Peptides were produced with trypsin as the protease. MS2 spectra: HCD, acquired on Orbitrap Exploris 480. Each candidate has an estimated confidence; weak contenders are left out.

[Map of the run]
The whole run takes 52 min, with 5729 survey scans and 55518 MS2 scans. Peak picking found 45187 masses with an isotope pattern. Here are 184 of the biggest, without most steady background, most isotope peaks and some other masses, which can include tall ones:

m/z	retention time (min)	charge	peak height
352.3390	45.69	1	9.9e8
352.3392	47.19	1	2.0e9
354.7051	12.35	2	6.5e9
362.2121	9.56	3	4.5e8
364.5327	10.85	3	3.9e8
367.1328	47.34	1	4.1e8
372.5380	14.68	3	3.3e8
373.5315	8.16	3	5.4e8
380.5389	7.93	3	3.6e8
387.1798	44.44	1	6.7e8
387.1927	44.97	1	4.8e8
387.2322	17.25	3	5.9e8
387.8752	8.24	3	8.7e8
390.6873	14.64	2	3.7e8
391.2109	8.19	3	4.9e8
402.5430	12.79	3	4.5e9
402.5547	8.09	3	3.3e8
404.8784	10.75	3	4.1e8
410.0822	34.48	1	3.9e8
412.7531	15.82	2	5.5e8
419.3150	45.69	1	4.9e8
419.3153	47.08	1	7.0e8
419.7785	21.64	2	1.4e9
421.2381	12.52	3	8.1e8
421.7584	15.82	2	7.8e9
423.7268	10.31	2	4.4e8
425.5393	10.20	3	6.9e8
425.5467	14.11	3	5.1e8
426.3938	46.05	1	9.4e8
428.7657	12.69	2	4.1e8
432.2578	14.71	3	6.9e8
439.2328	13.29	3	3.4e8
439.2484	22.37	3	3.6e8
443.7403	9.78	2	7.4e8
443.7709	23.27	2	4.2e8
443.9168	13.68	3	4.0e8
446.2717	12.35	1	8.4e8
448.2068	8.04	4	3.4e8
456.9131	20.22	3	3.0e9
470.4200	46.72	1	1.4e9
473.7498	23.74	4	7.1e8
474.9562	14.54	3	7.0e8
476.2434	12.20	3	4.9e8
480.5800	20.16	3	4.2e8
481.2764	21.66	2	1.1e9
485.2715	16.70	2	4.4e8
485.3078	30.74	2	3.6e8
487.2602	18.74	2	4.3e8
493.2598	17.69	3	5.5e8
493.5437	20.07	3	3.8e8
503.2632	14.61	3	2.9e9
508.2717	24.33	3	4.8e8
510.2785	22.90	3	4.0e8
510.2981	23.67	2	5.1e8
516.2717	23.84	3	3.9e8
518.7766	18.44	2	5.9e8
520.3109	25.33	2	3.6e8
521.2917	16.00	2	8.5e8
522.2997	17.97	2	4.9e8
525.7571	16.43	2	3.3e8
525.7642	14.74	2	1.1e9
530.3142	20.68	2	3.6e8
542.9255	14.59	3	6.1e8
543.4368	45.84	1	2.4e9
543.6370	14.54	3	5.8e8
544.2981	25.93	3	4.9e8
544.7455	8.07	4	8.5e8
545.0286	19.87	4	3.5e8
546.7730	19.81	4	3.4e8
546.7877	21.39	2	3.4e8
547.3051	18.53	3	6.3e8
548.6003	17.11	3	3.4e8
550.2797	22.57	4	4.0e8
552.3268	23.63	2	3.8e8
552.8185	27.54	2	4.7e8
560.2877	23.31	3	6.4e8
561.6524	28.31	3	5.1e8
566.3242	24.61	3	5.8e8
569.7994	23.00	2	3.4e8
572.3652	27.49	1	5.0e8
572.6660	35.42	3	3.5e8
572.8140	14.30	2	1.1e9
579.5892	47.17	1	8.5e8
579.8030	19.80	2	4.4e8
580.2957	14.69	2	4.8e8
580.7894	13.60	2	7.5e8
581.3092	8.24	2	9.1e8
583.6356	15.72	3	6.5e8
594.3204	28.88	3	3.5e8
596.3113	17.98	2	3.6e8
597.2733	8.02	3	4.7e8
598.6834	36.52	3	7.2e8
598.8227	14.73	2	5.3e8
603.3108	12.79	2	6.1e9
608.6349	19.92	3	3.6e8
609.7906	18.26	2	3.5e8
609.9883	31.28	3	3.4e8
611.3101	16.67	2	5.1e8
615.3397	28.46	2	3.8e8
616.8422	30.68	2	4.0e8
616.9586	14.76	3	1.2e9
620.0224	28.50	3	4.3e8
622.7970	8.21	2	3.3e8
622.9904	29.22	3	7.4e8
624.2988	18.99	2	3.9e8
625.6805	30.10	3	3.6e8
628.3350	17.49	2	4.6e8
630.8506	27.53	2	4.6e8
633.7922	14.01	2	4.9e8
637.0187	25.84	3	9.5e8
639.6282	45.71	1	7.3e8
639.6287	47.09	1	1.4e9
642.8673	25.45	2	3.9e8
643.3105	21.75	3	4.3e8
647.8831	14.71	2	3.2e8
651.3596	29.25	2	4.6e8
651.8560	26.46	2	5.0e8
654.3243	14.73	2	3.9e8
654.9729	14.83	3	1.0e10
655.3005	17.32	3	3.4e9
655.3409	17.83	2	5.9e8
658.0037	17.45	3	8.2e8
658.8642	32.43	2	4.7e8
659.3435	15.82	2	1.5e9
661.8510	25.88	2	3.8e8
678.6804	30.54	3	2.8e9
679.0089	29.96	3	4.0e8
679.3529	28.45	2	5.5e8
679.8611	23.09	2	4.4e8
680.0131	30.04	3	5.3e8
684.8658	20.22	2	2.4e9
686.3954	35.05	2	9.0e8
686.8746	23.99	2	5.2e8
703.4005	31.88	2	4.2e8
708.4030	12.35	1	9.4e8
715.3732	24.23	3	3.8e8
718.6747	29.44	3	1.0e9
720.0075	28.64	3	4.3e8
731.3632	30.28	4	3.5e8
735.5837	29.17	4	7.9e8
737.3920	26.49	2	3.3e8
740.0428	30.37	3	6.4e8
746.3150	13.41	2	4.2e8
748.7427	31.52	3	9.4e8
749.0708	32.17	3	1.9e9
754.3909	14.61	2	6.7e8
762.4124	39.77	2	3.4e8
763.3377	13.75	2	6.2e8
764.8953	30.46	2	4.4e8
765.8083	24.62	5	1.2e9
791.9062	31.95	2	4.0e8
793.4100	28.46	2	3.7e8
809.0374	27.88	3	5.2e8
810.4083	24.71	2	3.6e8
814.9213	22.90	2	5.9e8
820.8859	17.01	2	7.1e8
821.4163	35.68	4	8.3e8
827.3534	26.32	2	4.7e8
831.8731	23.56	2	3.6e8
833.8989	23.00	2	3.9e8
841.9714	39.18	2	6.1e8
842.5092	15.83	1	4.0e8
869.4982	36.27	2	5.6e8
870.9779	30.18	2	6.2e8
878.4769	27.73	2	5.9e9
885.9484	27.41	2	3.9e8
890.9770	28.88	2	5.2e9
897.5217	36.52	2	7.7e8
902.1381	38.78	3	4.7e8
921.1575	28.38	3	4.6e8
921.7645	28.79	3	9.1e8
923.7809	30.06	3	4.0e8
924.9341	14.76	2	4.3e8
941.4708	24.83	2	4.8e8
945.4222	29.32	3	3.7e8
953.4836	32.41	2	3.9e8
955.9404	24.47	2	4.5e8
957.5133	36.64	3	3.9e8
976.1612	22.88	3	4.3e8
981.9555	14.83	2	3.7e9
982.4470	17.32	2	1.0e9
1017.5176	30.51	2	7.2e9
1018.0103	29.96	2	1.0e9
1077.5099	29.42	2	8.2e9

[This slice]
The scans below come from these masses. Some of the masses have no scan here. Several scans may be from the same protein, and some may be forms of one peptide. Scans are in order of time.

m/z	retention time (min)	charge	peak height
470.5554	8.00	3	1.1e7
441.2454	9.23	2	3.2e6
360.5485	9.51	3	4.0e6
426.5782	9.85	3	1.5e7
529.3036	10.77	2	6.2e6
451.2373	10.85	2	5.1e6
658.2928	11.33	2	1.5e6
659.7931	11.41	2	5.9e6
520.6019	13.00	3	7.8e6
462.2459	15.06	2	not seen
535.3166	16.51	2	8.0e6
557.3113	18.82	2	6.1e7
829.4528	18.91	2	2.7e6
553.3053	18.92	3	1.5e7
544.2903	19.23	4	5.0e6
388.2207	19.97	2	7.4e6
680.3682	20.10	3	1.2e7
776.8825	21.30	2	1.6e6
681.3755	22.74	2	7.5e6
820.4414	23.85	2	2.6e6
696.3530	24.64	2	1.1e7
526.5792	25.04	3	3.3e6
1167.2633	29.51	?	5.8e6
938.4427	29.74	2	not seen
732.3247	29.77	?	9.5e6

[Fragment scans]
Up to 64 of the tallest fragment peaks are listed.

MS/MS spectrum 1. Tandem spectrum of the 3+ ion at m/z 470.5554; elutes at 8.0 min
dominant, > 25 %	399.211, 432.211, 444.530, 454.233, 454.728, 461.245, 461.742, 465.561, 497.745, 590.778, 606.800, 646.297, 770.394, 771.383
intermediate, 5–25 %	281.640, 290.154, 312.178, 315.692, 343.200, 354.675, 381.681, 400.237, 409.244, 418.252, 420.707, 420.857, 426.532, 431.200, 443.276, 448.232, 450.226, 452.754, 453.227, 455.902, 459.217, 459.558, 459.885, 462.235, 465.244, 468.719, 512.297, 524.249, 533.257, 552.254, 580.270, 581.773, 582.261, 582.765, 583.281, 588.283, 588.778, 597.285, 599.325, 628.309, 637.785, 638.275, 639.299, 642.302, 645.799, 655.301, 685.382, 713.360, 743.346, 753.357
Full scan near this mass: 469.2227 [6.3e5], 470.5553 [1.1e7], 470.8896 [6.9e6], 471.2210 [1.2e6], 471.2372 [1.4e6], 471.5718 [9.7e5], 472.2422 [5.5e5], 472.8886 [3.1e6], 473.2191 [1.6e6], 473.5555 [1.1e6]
Sequence: TQDASHGNSLSHR [99%]
Peaks accounted for:
ion	m/z
y2	312.178
y3	399.211
y8^2	454.233
y9^2	497.745
y4	512.297
y10-H2O^2	524.249
y10^2	533.257
y11-H2O^2	581.773
y11-NH3^2	582.261
y11-NH3^2 M+1	582.765
y11^2	590.778
y5	599.325
y12-H2O^2	645.799
y12-NH3^2	646.297
y6	713.360
y7-NH3	753.357
y7	770.394

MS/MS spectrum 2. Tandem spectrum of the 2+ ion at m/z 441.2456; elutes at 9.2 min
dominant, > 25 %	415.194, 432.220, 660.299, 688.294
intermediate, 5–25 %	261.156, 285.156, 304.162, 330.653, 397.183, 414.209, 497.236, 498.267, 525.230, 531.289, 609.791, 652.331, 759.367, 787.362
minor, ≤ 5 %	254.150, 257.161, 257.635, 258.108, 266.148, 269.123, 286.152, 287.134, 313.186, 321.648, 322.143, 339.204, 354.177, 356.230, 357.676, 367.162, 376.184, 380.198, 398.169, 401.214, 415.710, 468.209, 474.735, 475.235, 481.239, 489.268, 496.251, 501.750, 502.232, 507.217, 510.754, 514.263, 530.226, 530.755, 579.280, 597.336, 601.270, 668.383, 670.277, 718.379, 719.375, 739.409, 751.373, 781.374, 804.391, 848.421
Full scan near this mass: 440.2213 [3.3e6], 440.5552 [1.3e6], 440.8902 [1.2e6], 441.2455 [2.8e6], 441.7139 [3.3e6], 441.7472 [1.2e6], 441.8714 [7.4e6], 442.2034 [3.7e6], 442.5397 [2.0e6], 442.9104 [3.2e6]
Sequence: no peptide assigned

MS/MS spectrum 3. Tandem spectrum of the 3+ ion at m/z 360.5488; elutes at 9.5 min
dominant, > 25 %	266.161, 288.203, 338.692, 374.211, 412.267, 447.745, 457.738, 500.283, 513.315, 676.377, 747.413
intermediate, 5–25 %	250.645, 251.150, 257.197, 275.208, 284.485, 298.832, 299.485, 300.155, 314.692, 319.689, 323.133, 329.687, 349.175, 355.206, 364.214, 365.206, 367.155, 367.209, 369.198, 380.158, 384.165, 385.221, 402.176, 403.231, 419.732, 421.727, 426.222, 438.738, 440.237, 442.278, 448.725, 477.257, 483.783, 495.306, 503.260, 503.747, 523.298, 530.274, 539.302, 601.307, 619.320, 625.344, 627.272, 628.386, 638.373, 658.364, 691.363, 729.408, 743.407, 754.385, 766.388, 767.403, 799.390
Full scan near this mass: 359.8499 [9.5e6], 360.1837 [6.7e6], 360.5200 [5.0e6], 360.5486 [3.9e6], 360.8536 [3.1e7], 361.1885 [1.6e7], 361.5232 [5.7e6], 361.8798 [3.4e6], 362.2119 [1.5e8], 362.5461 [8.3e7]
Sequence: IKAEVVAHGR [90%]
Peaks accounted for:
ion	m/z
y6^2	319.689
y3	369.198
y8^2	419.732
y4	440.237
y9^2	483.783
y5	539.302
y6	638.373
y7	767.403
Probably mixed in: GEFAYTHKK, 3+, precursor 360.85. Ions: y2 275.208, y3 412.267, y4 513.315, y5 676.377, y6 747.413

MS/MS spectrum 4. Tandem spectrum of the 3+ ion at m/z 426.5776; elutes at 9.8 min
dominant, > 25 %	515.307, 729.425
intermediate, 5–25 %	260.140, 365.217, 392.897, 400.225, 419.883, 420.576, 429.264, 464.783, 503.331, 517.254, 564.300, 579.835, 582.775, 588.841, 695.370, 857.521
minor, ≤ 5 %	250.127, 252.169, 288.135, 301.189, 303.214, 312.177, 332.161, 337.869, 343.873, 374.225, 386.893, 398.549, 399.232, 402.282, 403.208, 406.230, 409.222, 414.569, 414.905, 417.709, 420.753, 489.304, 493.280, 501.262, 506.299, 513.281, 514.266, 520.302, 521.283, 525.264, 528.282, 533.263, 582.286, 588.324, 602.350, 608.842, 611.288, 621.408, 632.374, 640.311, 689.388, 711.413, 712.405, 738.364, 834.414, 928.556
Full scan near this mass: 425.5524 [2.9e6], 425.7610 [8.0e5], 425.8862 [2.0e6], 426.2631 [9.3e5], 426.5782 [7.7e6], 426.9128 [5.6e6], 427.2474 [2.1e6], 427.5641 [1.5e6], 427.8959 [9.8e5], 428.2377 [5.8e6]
Sequence: TFTAKPETVKR [99%]
Peaks accounted for:
ion	m/z
y4^2	252.169
internal-TAK	301.189
y2	303.214
b3-H2O	332.161
y9^3	343.873
y6^2	365.217
y10^3	392.897
y3	402.282
p-H2O^3	420.576
y7-NH3^2	420.753
y7^2	429.264
y8^2	464.783
y4	503.331
y9-H2O^2	506.299
y9^2	515.307
y10-H2O^2	579.835
y10^2	588.841
y5	632.374
y6-H2O	711.413
y6-NH3	712.405
y6	729.425
y7	857.521
y8	928.556

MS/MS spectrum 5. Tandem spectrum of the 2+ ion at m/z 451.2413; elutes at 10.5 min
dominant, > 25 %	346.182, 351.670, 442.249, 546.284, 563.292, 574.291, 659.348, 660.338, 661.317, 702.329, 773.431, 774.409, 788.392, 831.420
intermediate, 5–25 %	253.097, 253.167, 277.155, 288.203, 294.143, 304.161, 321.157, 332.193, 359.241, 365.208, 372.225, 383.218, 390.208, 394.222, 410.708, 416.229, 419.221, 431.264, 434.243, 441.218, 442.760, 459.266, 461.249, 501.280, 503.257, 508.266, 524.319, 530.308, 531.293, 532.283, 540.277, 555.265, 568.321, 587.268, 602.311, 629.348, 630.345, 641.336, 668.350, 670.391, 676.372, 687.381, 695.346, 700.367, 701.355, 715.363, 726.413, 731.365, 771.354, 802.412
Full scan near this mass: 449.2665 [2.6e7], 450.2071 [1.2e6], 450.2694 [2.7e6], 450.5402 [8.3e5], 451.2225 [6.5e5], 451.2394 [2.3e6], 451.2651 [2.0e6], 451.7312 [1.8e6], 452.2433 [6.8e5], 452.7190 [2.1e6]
Sequence: IEEALGNR [99%]
Peaks accounted for:
ion	m/z
y3	346.182
y4-NH3	442.249
y4	459.266
y5	530.308
y6-H2O	641.336
y6	659.348
y7-NH3	771.354
y7	788.392

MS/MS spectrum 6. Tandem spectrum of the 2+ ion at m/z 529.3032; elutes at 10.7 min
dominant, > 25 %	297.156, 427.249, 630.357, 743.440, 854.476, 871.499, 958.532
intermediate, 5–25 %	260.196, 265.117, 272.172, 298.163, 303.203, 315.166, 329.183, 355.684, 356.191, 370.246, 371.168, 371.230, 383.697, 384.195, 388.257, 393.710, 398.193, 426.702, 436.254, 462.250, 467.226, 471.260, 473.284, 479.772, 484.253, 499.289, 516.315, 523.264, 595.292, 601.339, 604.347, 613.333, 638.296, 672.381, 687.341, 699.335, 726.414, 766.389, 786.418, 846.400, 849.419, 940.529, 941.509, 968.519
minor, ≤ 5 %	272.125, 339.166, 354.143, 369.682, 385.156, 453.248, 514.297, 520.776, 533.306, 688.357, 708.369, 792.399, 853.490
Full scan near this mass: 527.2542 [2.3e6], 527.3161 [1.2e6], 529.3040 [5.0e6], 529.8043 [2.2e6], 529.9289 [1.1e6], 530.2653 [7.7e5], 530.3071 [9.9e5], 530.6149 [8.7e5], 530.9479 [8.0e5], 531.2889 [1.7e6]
Sequence: VSQINQQIK [99%]
Peaks accounted for:
ion	m/z
y2	260.196
b3-H2O	297.156
b3	315.166
internal-SQI	329.183
internal-QIN	356.191
y3-H2O	370.246
internal-NQQ	371.168
y3-NH3	371.230
y3	388.257
y7^2	436.254
y8-NH3^2	471.260
y8^2	479.772
internal-QINQ	484.253
y4-NH3	499.289
y4	516.315
y5-NH3	613.333
y5	630.357
y6-NH3	726.414
y6	743.440
y7-NH3	854.476
y7	871.499
y8-H2O	940.529
y8-NH3	941.509
y8	958.532

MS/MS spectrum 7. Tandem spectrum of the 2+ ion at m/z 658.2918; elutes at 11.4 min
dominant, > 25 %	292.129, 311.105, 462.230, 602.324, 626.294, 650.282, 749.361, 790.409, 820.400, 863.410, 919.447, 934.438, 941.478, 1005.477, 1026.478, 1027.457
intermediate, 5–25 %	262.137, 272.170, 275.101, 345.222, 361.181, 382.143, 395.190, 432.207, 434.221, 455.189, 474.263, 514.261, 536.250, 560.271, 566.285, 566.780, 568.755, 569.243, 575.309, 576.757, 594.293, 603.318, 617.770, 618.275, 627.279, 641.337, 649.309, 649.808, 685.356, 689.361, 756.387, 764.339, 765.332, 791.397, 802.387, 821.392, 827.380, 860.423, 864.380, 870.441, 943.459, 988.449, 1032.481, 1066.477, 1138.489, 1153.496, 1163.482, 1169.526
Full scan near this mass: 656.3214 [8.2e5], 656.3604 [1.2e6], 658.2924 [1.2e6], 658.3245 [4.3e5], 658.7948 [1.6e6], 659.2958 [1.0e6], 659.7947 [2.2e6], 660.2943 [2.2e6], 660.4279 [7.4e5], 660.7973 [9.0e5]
Sequence: YM[+15.9949]ANAM[+15.9949]GAEGIR [99%]
Peaks accounted for:
ion	m/z
b2	311.105
y3	345.222
b3	382.143
y4	474.263
y11^2	576.757
y6	602.324
p-CH4SO^2	626.294
y7-CH4SO	685.356
y7	749.361
y8-H2O	802.387
y8	820.400
y9-CH4SO	870.441
y9	934.438
y10-CH4SO	941.478
y10-NH3	988.449
y10	1005.477

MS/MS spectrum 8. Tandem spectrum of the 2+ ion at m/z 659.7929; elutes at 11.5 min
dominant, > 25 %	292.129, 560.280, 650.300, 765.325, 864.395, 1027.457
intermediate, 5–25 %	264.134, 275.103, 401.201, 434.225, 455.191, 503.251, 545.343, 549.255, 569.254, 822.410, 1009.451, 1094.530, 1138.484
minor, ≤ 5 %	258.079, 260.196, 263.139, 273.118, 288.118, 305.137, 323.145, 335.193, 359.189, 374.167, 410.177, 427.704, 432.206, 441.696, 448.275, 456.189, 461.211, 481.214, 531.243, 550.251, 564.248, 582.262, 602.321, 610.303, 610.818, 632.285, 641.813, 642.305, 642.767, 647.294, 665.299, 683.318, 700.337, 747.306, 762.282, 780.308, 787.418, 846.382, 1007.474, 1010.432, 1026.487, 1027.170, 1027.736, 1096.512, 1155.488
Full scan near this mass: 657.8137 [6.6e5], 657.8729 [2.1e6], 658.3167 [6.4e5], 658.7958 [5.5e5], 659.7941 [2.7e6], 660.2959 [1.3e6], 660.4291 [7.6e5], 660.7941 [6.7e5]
Sequence: YQYVDTN[+0.9840]GETK [99%]
Peaks accounted for:
ion	m/z
internal-YV	263.139
a2	264.134
b2-NH3	275.103
internal-GET	288.118
b2	292.129
y3-H2O	359.189
y4	434.225
b3	455.191
y5-H2O	531.243
y5	549.255
y10-H2O^2	569.254
y6-H2O	632.285
y6	650.300
y7	765.325
y8-H2O	846.382
y8	864.395
y9-H2O	1009.451
y9-NH3	1010.432
y9	1027.457
y10-NH3	1138.484

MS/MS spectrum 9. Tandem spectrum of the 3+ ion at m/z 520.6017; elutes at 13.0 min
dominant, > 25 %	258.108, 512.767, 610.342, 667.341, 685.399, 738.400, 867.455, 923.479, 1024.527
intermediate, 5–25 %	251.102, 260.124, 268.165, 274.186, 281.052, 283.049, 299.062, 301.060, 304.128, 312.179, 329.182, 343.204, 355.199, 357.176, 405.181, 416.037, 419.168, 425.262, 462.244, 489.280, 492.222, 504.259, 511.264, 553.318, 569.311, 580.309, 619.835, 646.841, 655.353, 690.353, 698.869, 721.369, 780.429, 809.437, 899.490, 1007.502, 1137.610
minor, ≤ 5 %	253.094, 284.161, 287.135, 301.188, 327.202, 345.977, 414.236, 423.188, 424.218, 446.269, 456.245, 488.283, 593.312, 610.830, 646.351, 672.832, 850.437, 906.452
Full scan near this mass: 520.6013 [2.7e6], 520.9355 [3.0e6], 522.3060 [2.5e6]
Sequence: YSATITNAQGQIHR [99%]
Peaks accounted for:
ion	m/z
b2	251.102
internal-SAT	260.124
internal-TNA	287.135
b3-H2O	304.128
y2	312.179
internal-ITN	329.182
b4-H2O	405.181
b4	423.188
y3	425.262
y8^2	462.244
y9-NH3^2	504.259
y9^2	512.767
y4	553.318
y10^2	569.311
y5-NH3	593.312
y5	610.342
y11-H2O^2	610.830
y11^2	619.835
y12-H2O^2	646.351
y12-NH3^2	646.841
y12^2	655.353
y13-NH3^2	690.353
y13^2	698.869
y6-NH3	721.369
y6	738.400
y7	809.437
y8-NH3	906.452
y8	923.479
y9-NH3	1007.502
y9	1024.527
y10	1137.610

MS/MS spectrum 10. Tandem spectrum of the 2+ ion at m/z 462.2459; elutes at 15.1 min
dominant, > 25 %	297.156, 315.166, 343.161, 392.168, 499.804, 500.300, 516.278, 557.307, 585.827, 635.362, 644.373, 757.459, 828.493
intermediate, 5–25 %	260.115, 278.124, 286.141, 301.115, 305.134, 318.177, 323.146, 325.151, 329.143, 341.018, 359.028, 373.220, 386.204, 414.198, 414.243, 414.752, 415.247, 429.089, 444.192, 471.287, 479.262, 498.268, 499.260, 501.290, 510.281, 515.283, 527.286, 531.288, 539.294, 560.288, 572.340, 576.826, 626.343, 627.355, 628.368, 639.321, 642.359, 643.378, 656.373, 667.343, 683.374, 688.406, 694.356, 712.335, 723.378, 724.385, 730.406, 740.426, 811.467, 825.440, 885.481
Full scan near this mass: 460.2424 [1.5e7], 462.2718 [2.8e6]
Sequence: not identified
Several fragments fit a peptide of similar m/z: IVGDGIAIKPTGNK, 3+, precursor 461.60. Ions: y3 318.177, y5 516.278, y6 644.373, y7 757.459, y8 828.493

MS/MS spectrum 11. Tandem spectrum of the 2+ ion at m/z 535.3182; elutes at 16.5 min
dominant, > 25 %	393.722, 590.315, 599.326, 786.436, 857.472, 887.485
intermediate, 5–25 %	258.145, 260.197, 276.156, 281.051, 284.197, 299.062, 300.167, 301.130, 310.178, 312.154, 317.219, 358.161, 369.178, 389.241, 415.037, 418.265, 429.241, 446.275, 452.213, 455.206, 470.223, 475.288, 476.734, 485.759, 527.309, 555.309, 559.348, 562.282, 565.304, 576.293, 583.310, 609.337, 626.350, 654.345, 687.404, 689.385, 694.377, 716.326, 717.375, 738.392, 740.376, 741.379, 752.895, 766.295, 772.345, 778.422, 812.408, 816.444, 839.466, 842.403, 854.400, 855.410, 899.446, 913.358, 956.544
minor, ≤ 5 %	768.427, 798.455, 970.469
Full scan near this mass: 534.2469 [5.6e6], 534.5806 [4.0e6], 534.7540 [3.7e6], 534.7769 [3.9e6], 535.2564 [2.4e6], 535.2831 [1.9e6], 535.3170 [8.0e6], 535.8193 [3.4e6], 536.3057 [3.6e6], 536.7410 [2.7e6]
Sequence: IVAPVDGTIGK [99%]
Peaks accounted for:
ion	m/z
b3	284.197
internal-PVD	312.154
y3	317.219
internal-PVDG	369.178
y8^2	393.722
y4	418.265
y9^2	429.241
internal-PVDGT	470.223
y5	475.288
internal-PVDGTI	583.310
y6	590.315
y7	689.385
y8-H2O	768.427
y8	786.436
y9-H2O	839.466
y9	857.472
y10	956.544

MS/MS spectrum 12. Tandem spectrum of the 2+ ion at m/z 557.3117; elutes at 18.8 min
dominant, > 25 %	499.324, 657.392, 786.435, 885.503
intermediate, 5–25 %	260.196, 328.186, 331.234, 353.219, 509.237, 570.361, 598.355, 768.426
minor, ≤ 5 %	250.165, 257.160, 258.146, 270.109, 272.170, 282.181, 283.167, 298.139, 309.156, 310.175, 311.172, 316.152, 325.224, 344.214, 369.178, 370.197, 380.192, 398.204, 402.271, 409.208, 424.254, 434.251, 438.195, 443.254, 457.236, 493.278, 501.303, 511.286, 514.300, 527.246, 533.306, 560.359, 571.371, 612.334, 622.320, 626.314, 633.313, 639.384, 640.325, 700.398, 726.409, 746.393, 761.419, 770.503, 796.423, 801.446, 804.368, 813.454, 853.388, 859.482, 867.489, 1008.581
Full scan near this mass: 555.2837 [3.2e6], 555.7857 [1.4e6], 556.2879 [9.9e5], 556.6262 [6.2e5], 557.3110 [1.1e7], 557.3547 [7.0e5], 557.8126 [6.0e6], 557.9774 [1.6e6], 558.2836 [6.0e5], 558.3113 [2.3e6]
Sequence: DLVESAPAALK [99%]
Peaks accounted for:
ion	m/z
y5^2	250.165
y2	260.196
internal-VES-H2O	298.139
b3-H2O	310.175
internal-APAA	311.172
internal-VES	316.152
b3	328.186
y3	331.234
internal-PAAL	353.219
y4	402.271
y9-H2O^2	434.251
y9^2	443.254
y5	499.324
y6	570.361
y7-H2O	639.384
y7	657.392
y8-H2O	768.426
y8	786.435
y9-H2O	867.489
y9	885.503

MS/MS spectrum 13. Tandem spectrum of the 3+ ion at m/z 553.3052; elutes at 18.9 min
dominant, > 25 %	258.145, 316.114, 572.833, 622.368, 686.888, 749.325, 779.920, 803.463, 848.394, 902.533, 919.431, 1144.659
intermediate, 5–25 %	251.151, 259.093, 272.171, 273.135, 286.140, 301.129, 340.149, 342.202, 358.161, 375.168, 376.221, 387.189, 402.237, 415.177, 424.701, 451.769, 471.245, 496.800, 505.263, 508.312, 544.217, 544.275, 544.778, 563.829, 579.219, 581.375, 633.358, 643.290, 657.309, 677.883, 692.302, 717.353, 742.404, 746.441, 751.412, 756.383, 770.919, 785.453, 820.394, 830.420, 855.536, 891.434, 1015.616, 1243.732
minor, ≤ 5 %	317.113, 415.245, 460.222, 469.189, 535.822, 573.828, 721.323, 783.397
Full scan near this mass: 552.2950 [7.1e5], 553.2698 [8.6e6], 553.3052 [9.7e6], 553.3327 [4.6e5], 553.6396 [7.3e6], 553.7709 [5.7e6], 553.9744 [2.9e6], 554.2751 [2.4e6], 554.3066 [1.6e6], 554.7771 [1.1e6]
Sequence: VGEEVEIVGIKETAK[+57.0215] [30%] or VGEEVEIVGIKE[+57.0215]TAK [25%] or anything else [45%]
The fragments leave the site open.
Peaks accounted for, assuming the first:
ion	m/z
a3	258.145
internal-EE	259.093
b3	286.140
internal-GEE	316.114
internal-EEV-H2O	340.149
internal-VEI	342.202
internal-EEV	358.161
y3	376.221
y7^2	402.237
y8^2	451.769
internal-EVEI	471.245
y4	505.263
y9^2	508.312
y10-H2O^2	563.829
y10^2	572.833
y11^2	622.368
y5	633.358
b6	643.290
y12-H2O^2	677.883
y12^2	686.888
y13-H2O^2	742.404
y6	746.441
y13^2	751.412
b7	756.383
y14-H2O^2	770.919
y14^2	779.920
y7-H2O	785.453
y7	803.463
y8	902.533
y9	1015.616
y10	1144.659
y11	1243.732

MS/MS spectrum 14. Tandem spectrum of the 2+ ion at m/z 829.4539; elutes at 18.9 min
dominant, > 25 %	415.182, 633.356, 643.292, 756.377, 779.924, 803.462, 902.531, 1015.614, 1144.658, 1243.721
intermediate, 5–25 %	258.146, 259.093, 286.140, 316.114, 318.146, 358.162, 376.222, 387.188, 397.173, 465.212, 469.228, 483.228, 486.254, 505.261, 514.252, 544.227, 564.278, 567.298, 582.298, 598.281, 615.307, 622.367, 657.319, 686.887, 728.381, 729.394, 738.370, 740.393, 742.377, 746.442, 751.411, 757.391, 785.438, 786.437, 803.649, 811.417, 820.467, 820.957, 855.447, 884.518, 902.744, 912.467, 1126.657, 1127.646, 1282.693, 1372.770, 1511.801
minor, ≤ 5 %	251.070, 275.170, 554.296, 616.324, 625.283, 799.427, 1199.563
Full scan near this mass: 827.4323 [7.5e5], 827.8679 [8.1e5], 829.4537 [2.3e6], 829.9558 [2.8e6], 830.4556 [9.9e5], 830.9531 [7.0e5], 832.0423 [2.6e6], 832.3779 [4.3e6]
Sequence: unknown

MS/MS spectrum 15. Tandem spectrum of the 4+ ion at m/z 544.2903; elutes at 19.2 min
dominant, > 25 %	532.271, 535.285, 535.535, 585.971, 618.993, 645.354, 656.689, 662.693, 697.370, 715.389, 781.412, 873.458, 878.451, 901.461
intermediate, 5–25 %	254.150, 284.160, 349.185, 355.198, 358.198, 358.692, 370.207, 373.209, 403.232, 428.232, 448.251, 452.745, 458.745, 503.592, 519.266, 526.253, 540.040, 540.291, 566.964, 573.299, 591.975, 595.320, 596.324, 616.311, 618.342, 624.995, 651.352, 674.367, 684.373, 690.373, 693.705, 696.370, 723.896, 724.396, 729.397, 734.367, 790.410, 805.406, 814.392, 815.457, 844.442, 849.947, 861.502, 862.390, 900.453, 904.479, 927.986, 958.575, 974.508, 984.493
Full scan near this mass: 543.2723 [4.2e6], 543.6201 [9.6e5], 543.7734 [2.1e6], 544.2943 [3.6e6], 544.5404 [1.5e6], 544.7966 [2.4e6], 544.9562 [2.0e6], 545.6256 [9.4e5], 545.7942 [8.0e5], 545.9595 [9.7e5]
Sequence: TGGGLTSLPADEKTLSSRIDR [25%] or anything else [75%]
Peaks accounted for:
ion	m/z
y6-H2O^2	358.198
y6-NH3^2	358.692
y3	403.232
p-NH3^4	540.040
p-NH3^4 M+1	540.291
y11-H2O^2	651.352
y6-H2O	715.389
y15^2	844.442
Probably mixed in: LKDEEAQVALEVER, 3+, precursor 543.62. Ions: y4 532.271, y5 645.354, b7 814.392, y7 815.457

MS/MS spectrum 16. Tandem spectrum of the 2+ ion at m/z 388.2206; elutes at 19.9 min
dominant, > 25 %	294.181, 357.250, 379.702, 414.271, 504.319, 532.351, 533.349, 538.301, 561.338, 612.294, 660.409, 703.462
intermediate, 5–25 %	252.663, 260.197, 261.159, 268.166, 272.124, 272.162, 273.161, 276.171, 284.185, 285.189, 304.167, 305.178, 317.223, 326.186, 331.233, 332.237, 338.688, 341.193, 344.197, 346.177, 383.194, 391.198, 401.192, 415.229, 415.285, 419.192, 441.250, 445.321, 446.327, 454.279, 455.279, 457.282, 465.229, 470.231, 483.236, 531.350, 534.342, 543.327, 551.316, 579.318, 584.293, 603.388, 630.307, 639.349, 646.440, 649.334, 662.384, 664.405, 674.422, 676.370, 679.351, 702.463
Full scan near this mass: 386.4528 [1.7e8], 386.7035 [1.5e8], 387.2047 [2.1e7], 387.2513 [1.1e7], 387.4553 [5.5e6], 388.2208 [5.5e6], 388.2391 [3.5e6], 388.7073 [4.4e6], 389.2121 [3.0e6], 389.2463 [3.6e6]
Sequence: GDVFPLK [90%]
Peaks accounted for:
ion	m/z
y4^2	252.663
y2	260.197
b3	272.124
internal-VFP	344.197
y3	357.250
a4	391.198
b4	419.192
internal-VFPL	457.282
y4	504.319
y5	603.388

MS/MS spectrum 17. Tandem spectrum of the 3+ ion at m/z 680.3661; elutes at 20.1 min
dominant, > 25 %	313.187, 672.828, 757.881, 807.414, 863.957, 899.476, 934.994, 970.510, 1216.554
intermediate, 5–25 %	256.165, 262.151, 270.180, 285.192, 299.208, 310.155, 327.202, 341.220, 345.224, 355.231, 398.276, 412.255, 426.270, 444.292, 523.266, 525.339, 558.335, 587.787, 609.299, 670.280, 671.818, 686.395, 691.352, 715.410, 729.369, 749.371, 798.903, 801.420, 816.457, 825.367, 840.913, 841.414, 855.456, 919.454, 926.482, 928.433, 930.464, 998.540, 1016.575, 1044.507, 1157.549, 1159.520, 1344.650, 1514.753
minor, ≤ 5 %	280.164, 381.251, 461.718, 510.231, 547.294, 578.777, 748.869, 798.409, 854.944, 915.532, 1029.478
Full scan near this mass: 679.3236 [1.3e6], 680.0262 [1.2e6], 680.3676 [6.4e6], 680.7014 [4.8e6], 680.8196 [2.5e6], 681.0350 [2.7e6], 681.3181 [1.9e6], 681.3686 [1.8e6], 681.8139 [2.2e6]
Sequence: VAAAIVGLKGDNEDQNVGIR [99%]
Peaks accounted for:
ion	m/z
internal-AAI	256.165
internal-IVG	270.180
a4	285.192
internal-GLK	299.208
b4	313.187
internal-AAAI	327.202
internal-AIVG	341.220
y3	345.224
internal-AAIV	355.231
a5	398.276
b5	426.270
y4	444.292
b6	525.339
y5	558.335
y12^2	672.828
y6	686.395
y13^2	729.369
y14-H2O^2	748.869
y14-NH3^2	749.371
y14^2	757.881
b16^2	798.409
y15-NH3^2	798.903
y7	801.420
y15^2	807.414
y16-H2O^2	854.944
y16^2	863.957
y17^2	899.476
y18-NH3^2	926.482
y8	930.464
y18^2	934.994
y19^2	970.510
y9	1044.507
y11	1216.554
y12	1344.650
y14	1514.753

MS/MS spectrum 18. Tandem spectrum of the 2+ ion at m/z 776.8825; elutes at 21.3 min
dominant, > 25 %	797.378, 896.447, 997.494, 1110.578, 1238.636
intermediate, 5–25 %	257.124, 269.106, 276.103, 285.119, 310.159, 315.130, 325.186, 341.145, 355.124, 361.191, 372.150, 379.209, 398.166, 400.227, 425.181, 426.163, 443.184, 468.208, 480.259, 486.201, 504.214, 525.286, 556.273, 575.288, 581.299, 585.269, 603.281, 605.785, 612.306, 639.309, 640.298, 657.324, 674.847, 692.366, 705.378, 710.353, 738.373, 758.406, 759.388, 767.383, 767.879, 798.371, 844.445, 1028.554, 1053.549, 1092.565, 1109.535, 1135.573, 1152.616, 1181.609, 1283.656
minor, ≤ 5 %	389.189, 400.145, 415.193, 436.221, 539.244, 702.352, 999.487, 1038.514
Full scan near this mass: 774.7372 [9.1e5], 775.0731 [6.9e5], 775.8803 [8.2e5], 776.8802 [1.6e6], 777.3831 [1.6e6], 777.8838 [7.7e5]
Sequence: DAQGALTVSETTFGR [99%]
Peaks accounted for:
ion	m/z
internal-AQG	257.124
b3	315.130
b4-NH3	355.124
b4	372.150
y3	379.209
a5	415.193
b5-H2O	425.181
b5-NH3	426.163
b5	443.184
y4	480.259
b6-NH3	539.244
b6	556.273
y5	581.299
b7-H2O	639.309
b7-NH3	640.298
b7	657.324
y13-H2O^2	674.847
y6	710.353
b8-H2O	738.373
p-H2O^2	767.879
y7	797.378
y8	896.447
y9	997.494
y10-H2O	1092.565
y10	1110.578
y11	1181.609
y12	1238.636

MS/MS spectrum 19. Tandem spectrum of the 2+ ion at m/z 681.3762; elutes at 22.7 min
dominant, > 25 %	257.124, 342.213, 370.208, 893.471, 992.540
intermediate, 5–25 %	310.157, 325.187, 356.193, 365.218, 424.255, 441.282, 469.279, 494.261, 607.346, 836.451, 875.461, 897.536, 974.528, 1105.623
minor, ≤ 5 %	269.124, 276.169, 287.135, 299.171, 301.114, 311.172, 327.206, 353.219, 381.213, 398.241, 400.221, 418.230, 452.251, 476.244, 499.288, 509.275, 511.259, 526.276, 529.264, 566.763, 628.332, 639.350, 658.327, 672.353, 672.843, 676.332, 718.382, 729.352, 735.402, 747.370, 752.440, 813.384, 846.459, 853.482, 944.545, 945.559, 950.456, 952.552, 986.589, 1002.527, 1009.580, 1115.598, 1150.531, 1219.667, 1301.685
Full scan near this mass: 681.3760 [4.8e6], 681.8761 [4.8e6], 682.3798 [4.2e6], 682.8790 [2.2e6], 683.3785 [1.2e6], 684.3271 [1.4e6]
Sequence: AANIVGTQIEFAK [99%]
Peaks accounted for:
ion	m/z
b3	257.124
internal-GTQ-H2O	269.124
internal-GTQ	287.135
internal-ANI	299.171
a4	342.213
y3	365.218
b4	370.208
internal-ANIV	398.241
internal-GTQI	400.221
a5	441.282
b5-NH3	452.251
b5	469.279
y4	494.261
b6-NH3	509.275
y5	607.346
y6-NH3	718.382
y6	735.402
y7	836.451
y8-H2O	875.461
y8	893.471
y9-H2O	974.528
y9	992.540
y10	1105.623
y11	1219.667

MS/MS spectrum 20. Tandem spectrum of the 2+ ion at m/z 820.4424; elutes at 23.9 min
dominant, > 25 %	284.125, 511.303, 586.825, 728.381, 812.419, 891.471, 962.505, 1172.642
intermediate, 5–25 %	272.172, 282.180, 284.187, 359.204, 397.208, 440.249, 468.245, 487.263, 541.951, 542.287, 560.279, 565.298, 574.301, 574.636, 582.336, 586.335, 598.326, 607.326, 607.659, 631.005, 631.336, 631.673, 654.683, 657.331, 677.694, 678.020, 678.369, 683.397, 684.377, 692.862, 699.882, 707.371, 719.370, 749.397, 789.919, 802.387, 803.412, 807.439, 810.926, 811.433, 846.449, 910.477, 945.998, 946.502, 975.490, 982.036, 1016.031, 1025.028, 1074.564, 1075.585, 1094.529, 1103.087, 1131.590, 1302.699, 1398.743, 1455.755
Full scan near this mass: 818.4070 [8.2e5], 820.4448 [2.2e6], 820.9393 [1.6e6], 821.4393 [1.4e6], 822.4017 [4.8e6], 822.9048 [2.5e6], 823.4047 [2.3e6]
Sequence: ALGPEPIAAAYVQPSR [99%]
Peaks accounted for:
ion	m/z
internal-PIA	282.180
internal-GPE	284.125
y3	359.204
internal-LGPE	397.208
a5	440.249
b5	468.245
y4	487.263
b6	565.298
y5	586.335
y11^2	586.825
y13^2	699.882
y14-H2O^2	719.370
y14^2	728.381
y6	749.397
y7-NH3	803.412
p-H2O^2	811.433
y8	891.471
y9	962.505
y10	1075.585
y11	1172.642
y13	1398.743
y14	1455.755

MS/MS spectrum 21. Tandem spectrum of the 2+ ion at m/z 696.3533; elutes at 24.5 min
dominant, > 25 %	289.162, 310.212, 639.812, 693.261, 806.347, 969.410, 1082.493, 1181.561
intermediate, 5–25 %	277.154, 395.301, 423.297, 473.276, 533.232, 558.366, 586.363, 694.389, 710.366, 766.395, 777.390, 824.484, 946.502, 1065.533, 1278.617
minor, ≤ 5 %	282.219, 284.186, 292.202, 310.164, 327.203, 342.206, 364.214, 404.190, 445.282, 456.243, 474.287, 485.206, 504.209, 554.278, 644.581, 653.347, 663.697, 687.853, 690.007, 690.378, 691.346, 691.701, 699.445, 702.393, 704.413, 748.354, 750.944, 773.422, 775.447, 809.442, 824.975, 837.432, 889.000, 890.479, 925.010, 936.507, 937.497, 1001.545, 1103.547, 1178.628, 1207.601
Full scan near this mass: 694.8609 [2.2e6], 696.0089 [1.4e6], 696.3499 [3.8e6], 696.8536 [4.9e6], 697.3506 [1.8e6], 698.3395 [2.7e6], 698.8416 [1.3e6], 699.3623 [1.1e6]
Sequence: IC[+57.0215]EVLASTSAANR [90%]
Peaks accounted for:
ion	m/z
y2	289.162
y6^2	310.164
y12^2	639.812
y8	777.390
y9	890.479
b11	1103.547
y12	1278.617
Probably mixed in: LPVIYIC[+57.0215]ENNR, 2+, precursor 695.86. Ions: b3 310.212, b4 423.297, b5 586.363, b6 699.445

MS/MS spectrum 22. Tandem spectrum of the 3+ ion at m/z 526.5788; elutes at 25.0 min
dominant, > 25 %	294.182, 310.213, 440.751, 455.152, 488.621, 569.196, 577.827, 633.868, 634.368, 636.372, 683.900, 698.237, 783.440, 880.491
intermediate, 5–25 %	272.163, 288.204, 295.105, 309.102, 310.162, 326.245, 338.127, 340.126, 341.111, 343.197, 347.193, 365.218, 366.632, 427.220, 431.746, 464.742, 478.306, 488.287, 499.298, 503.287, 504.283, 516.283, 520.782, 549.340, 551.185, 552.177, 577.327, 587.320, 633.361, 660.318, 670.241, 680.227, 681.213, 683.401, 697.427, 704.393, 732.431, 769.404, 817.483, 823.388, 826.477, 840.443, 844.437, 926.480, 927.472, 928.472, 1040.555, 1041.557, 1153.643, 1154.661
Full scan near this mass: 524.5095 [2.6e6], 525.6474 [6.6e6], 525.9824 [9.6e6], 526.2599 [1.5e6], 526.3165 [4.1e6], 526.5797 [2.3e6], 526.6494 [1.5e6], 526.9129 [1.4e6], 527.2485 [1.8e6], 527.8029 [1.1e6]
Sequence: HSDDNEPFSALAFK [99%]
Peaks accounted for:
ion	m/z
internal-SAL	272.163
y2	294.182
b3	340.126
b6-NH3^2	341.111
internal-SALA	343.197
y3	365.218
y8-H2O^2	431.746
y8^2	440.751
b4	455.152
y4	478.306
internal-PFSAL	516.283
y5	549.340
b5-H2O	551.185
b5	569.196
internal-PFSALA	587.320
y6	636.372
a6	670.241
b6-H2O	680.227
b6-NH3	681.213
b6	698.237
y7	783.440
y8	880.491

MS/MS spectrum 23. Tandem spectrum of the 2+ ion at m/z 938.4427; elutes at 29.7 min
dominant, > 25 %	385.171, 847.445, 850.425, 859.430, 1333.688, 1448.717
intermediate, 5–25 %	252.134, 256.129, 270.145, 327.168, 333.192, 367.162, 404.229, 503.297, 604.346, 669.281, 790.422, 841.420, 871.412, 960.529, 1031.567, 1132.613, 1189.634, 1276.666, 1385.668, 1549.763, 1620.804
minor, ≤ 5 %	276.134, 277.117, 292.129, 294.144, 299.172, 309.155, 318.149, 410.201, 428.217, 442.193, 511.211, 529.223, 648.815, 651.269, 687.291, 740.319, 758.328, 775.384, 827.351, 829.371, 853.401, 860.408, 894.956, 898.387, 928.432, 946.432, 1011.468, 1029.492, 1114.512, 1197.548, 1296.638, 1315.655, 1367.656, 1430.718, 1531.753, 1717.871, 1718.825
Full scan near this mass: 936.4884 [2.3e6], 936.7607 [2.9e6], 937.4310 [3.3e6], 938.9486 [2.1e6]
Sequence: ATGTSTDNVVGVGM[+15.9949]IYQF [60%] or anything else [40%]
Peaks accounted for:
ion	m/z
y2-H2O	276.134
y2-NH3	277.117
y2	294.144
b9-H2O	829.371
b10-H2O	928.432
b10	946.432
y9	1029.492

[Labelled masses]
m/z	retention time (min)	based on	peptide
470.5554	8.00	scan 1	TQDASHGNSLSHR
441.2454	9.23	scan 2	no label
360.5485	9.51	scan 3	IKAEVVAHGR
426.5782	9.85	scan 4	TFTAKPETVKR
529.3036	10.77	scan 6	VSQINQQIK
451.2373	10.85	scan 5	IEEALGNR
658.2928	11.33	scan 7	YM[+15.9949]ANAM[+15.9949]GAEGIR
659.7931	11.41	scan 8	YQYVDTN[+0.9840]GETK
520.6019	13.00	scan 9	YSATITNAQGQIHR
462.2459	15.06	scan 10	no label
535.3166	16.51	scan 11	IVAPVDGTIGK
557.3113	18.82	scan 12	DLVESAPAALK
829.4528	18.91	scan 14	no label
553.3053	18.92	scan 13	VGEEVEIVGIKETAK[+57.0215] (only a guess)
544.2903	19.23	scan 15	TGGGLTSLPADEKTLSSRIDR (only a guess)
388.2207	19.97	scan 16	GDVFPLK
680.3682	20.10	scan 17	VAAAIVGLKGDNEDQNVGIR
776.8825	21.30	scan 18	DAQGALTVSETTFGR
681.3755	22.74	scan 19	AANIVGTQIEFAK
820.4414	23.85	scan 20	ALGPEPIAAAYVQPSR
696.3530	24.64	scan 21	IC[+57.0215]EVLASTSAANR
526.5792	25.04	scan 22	HSDDNEPFSALAFK
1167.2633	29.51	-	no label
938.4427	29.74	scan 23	ATGTSTDNVVGVGM[+15.9949]IYQF (uncertain)
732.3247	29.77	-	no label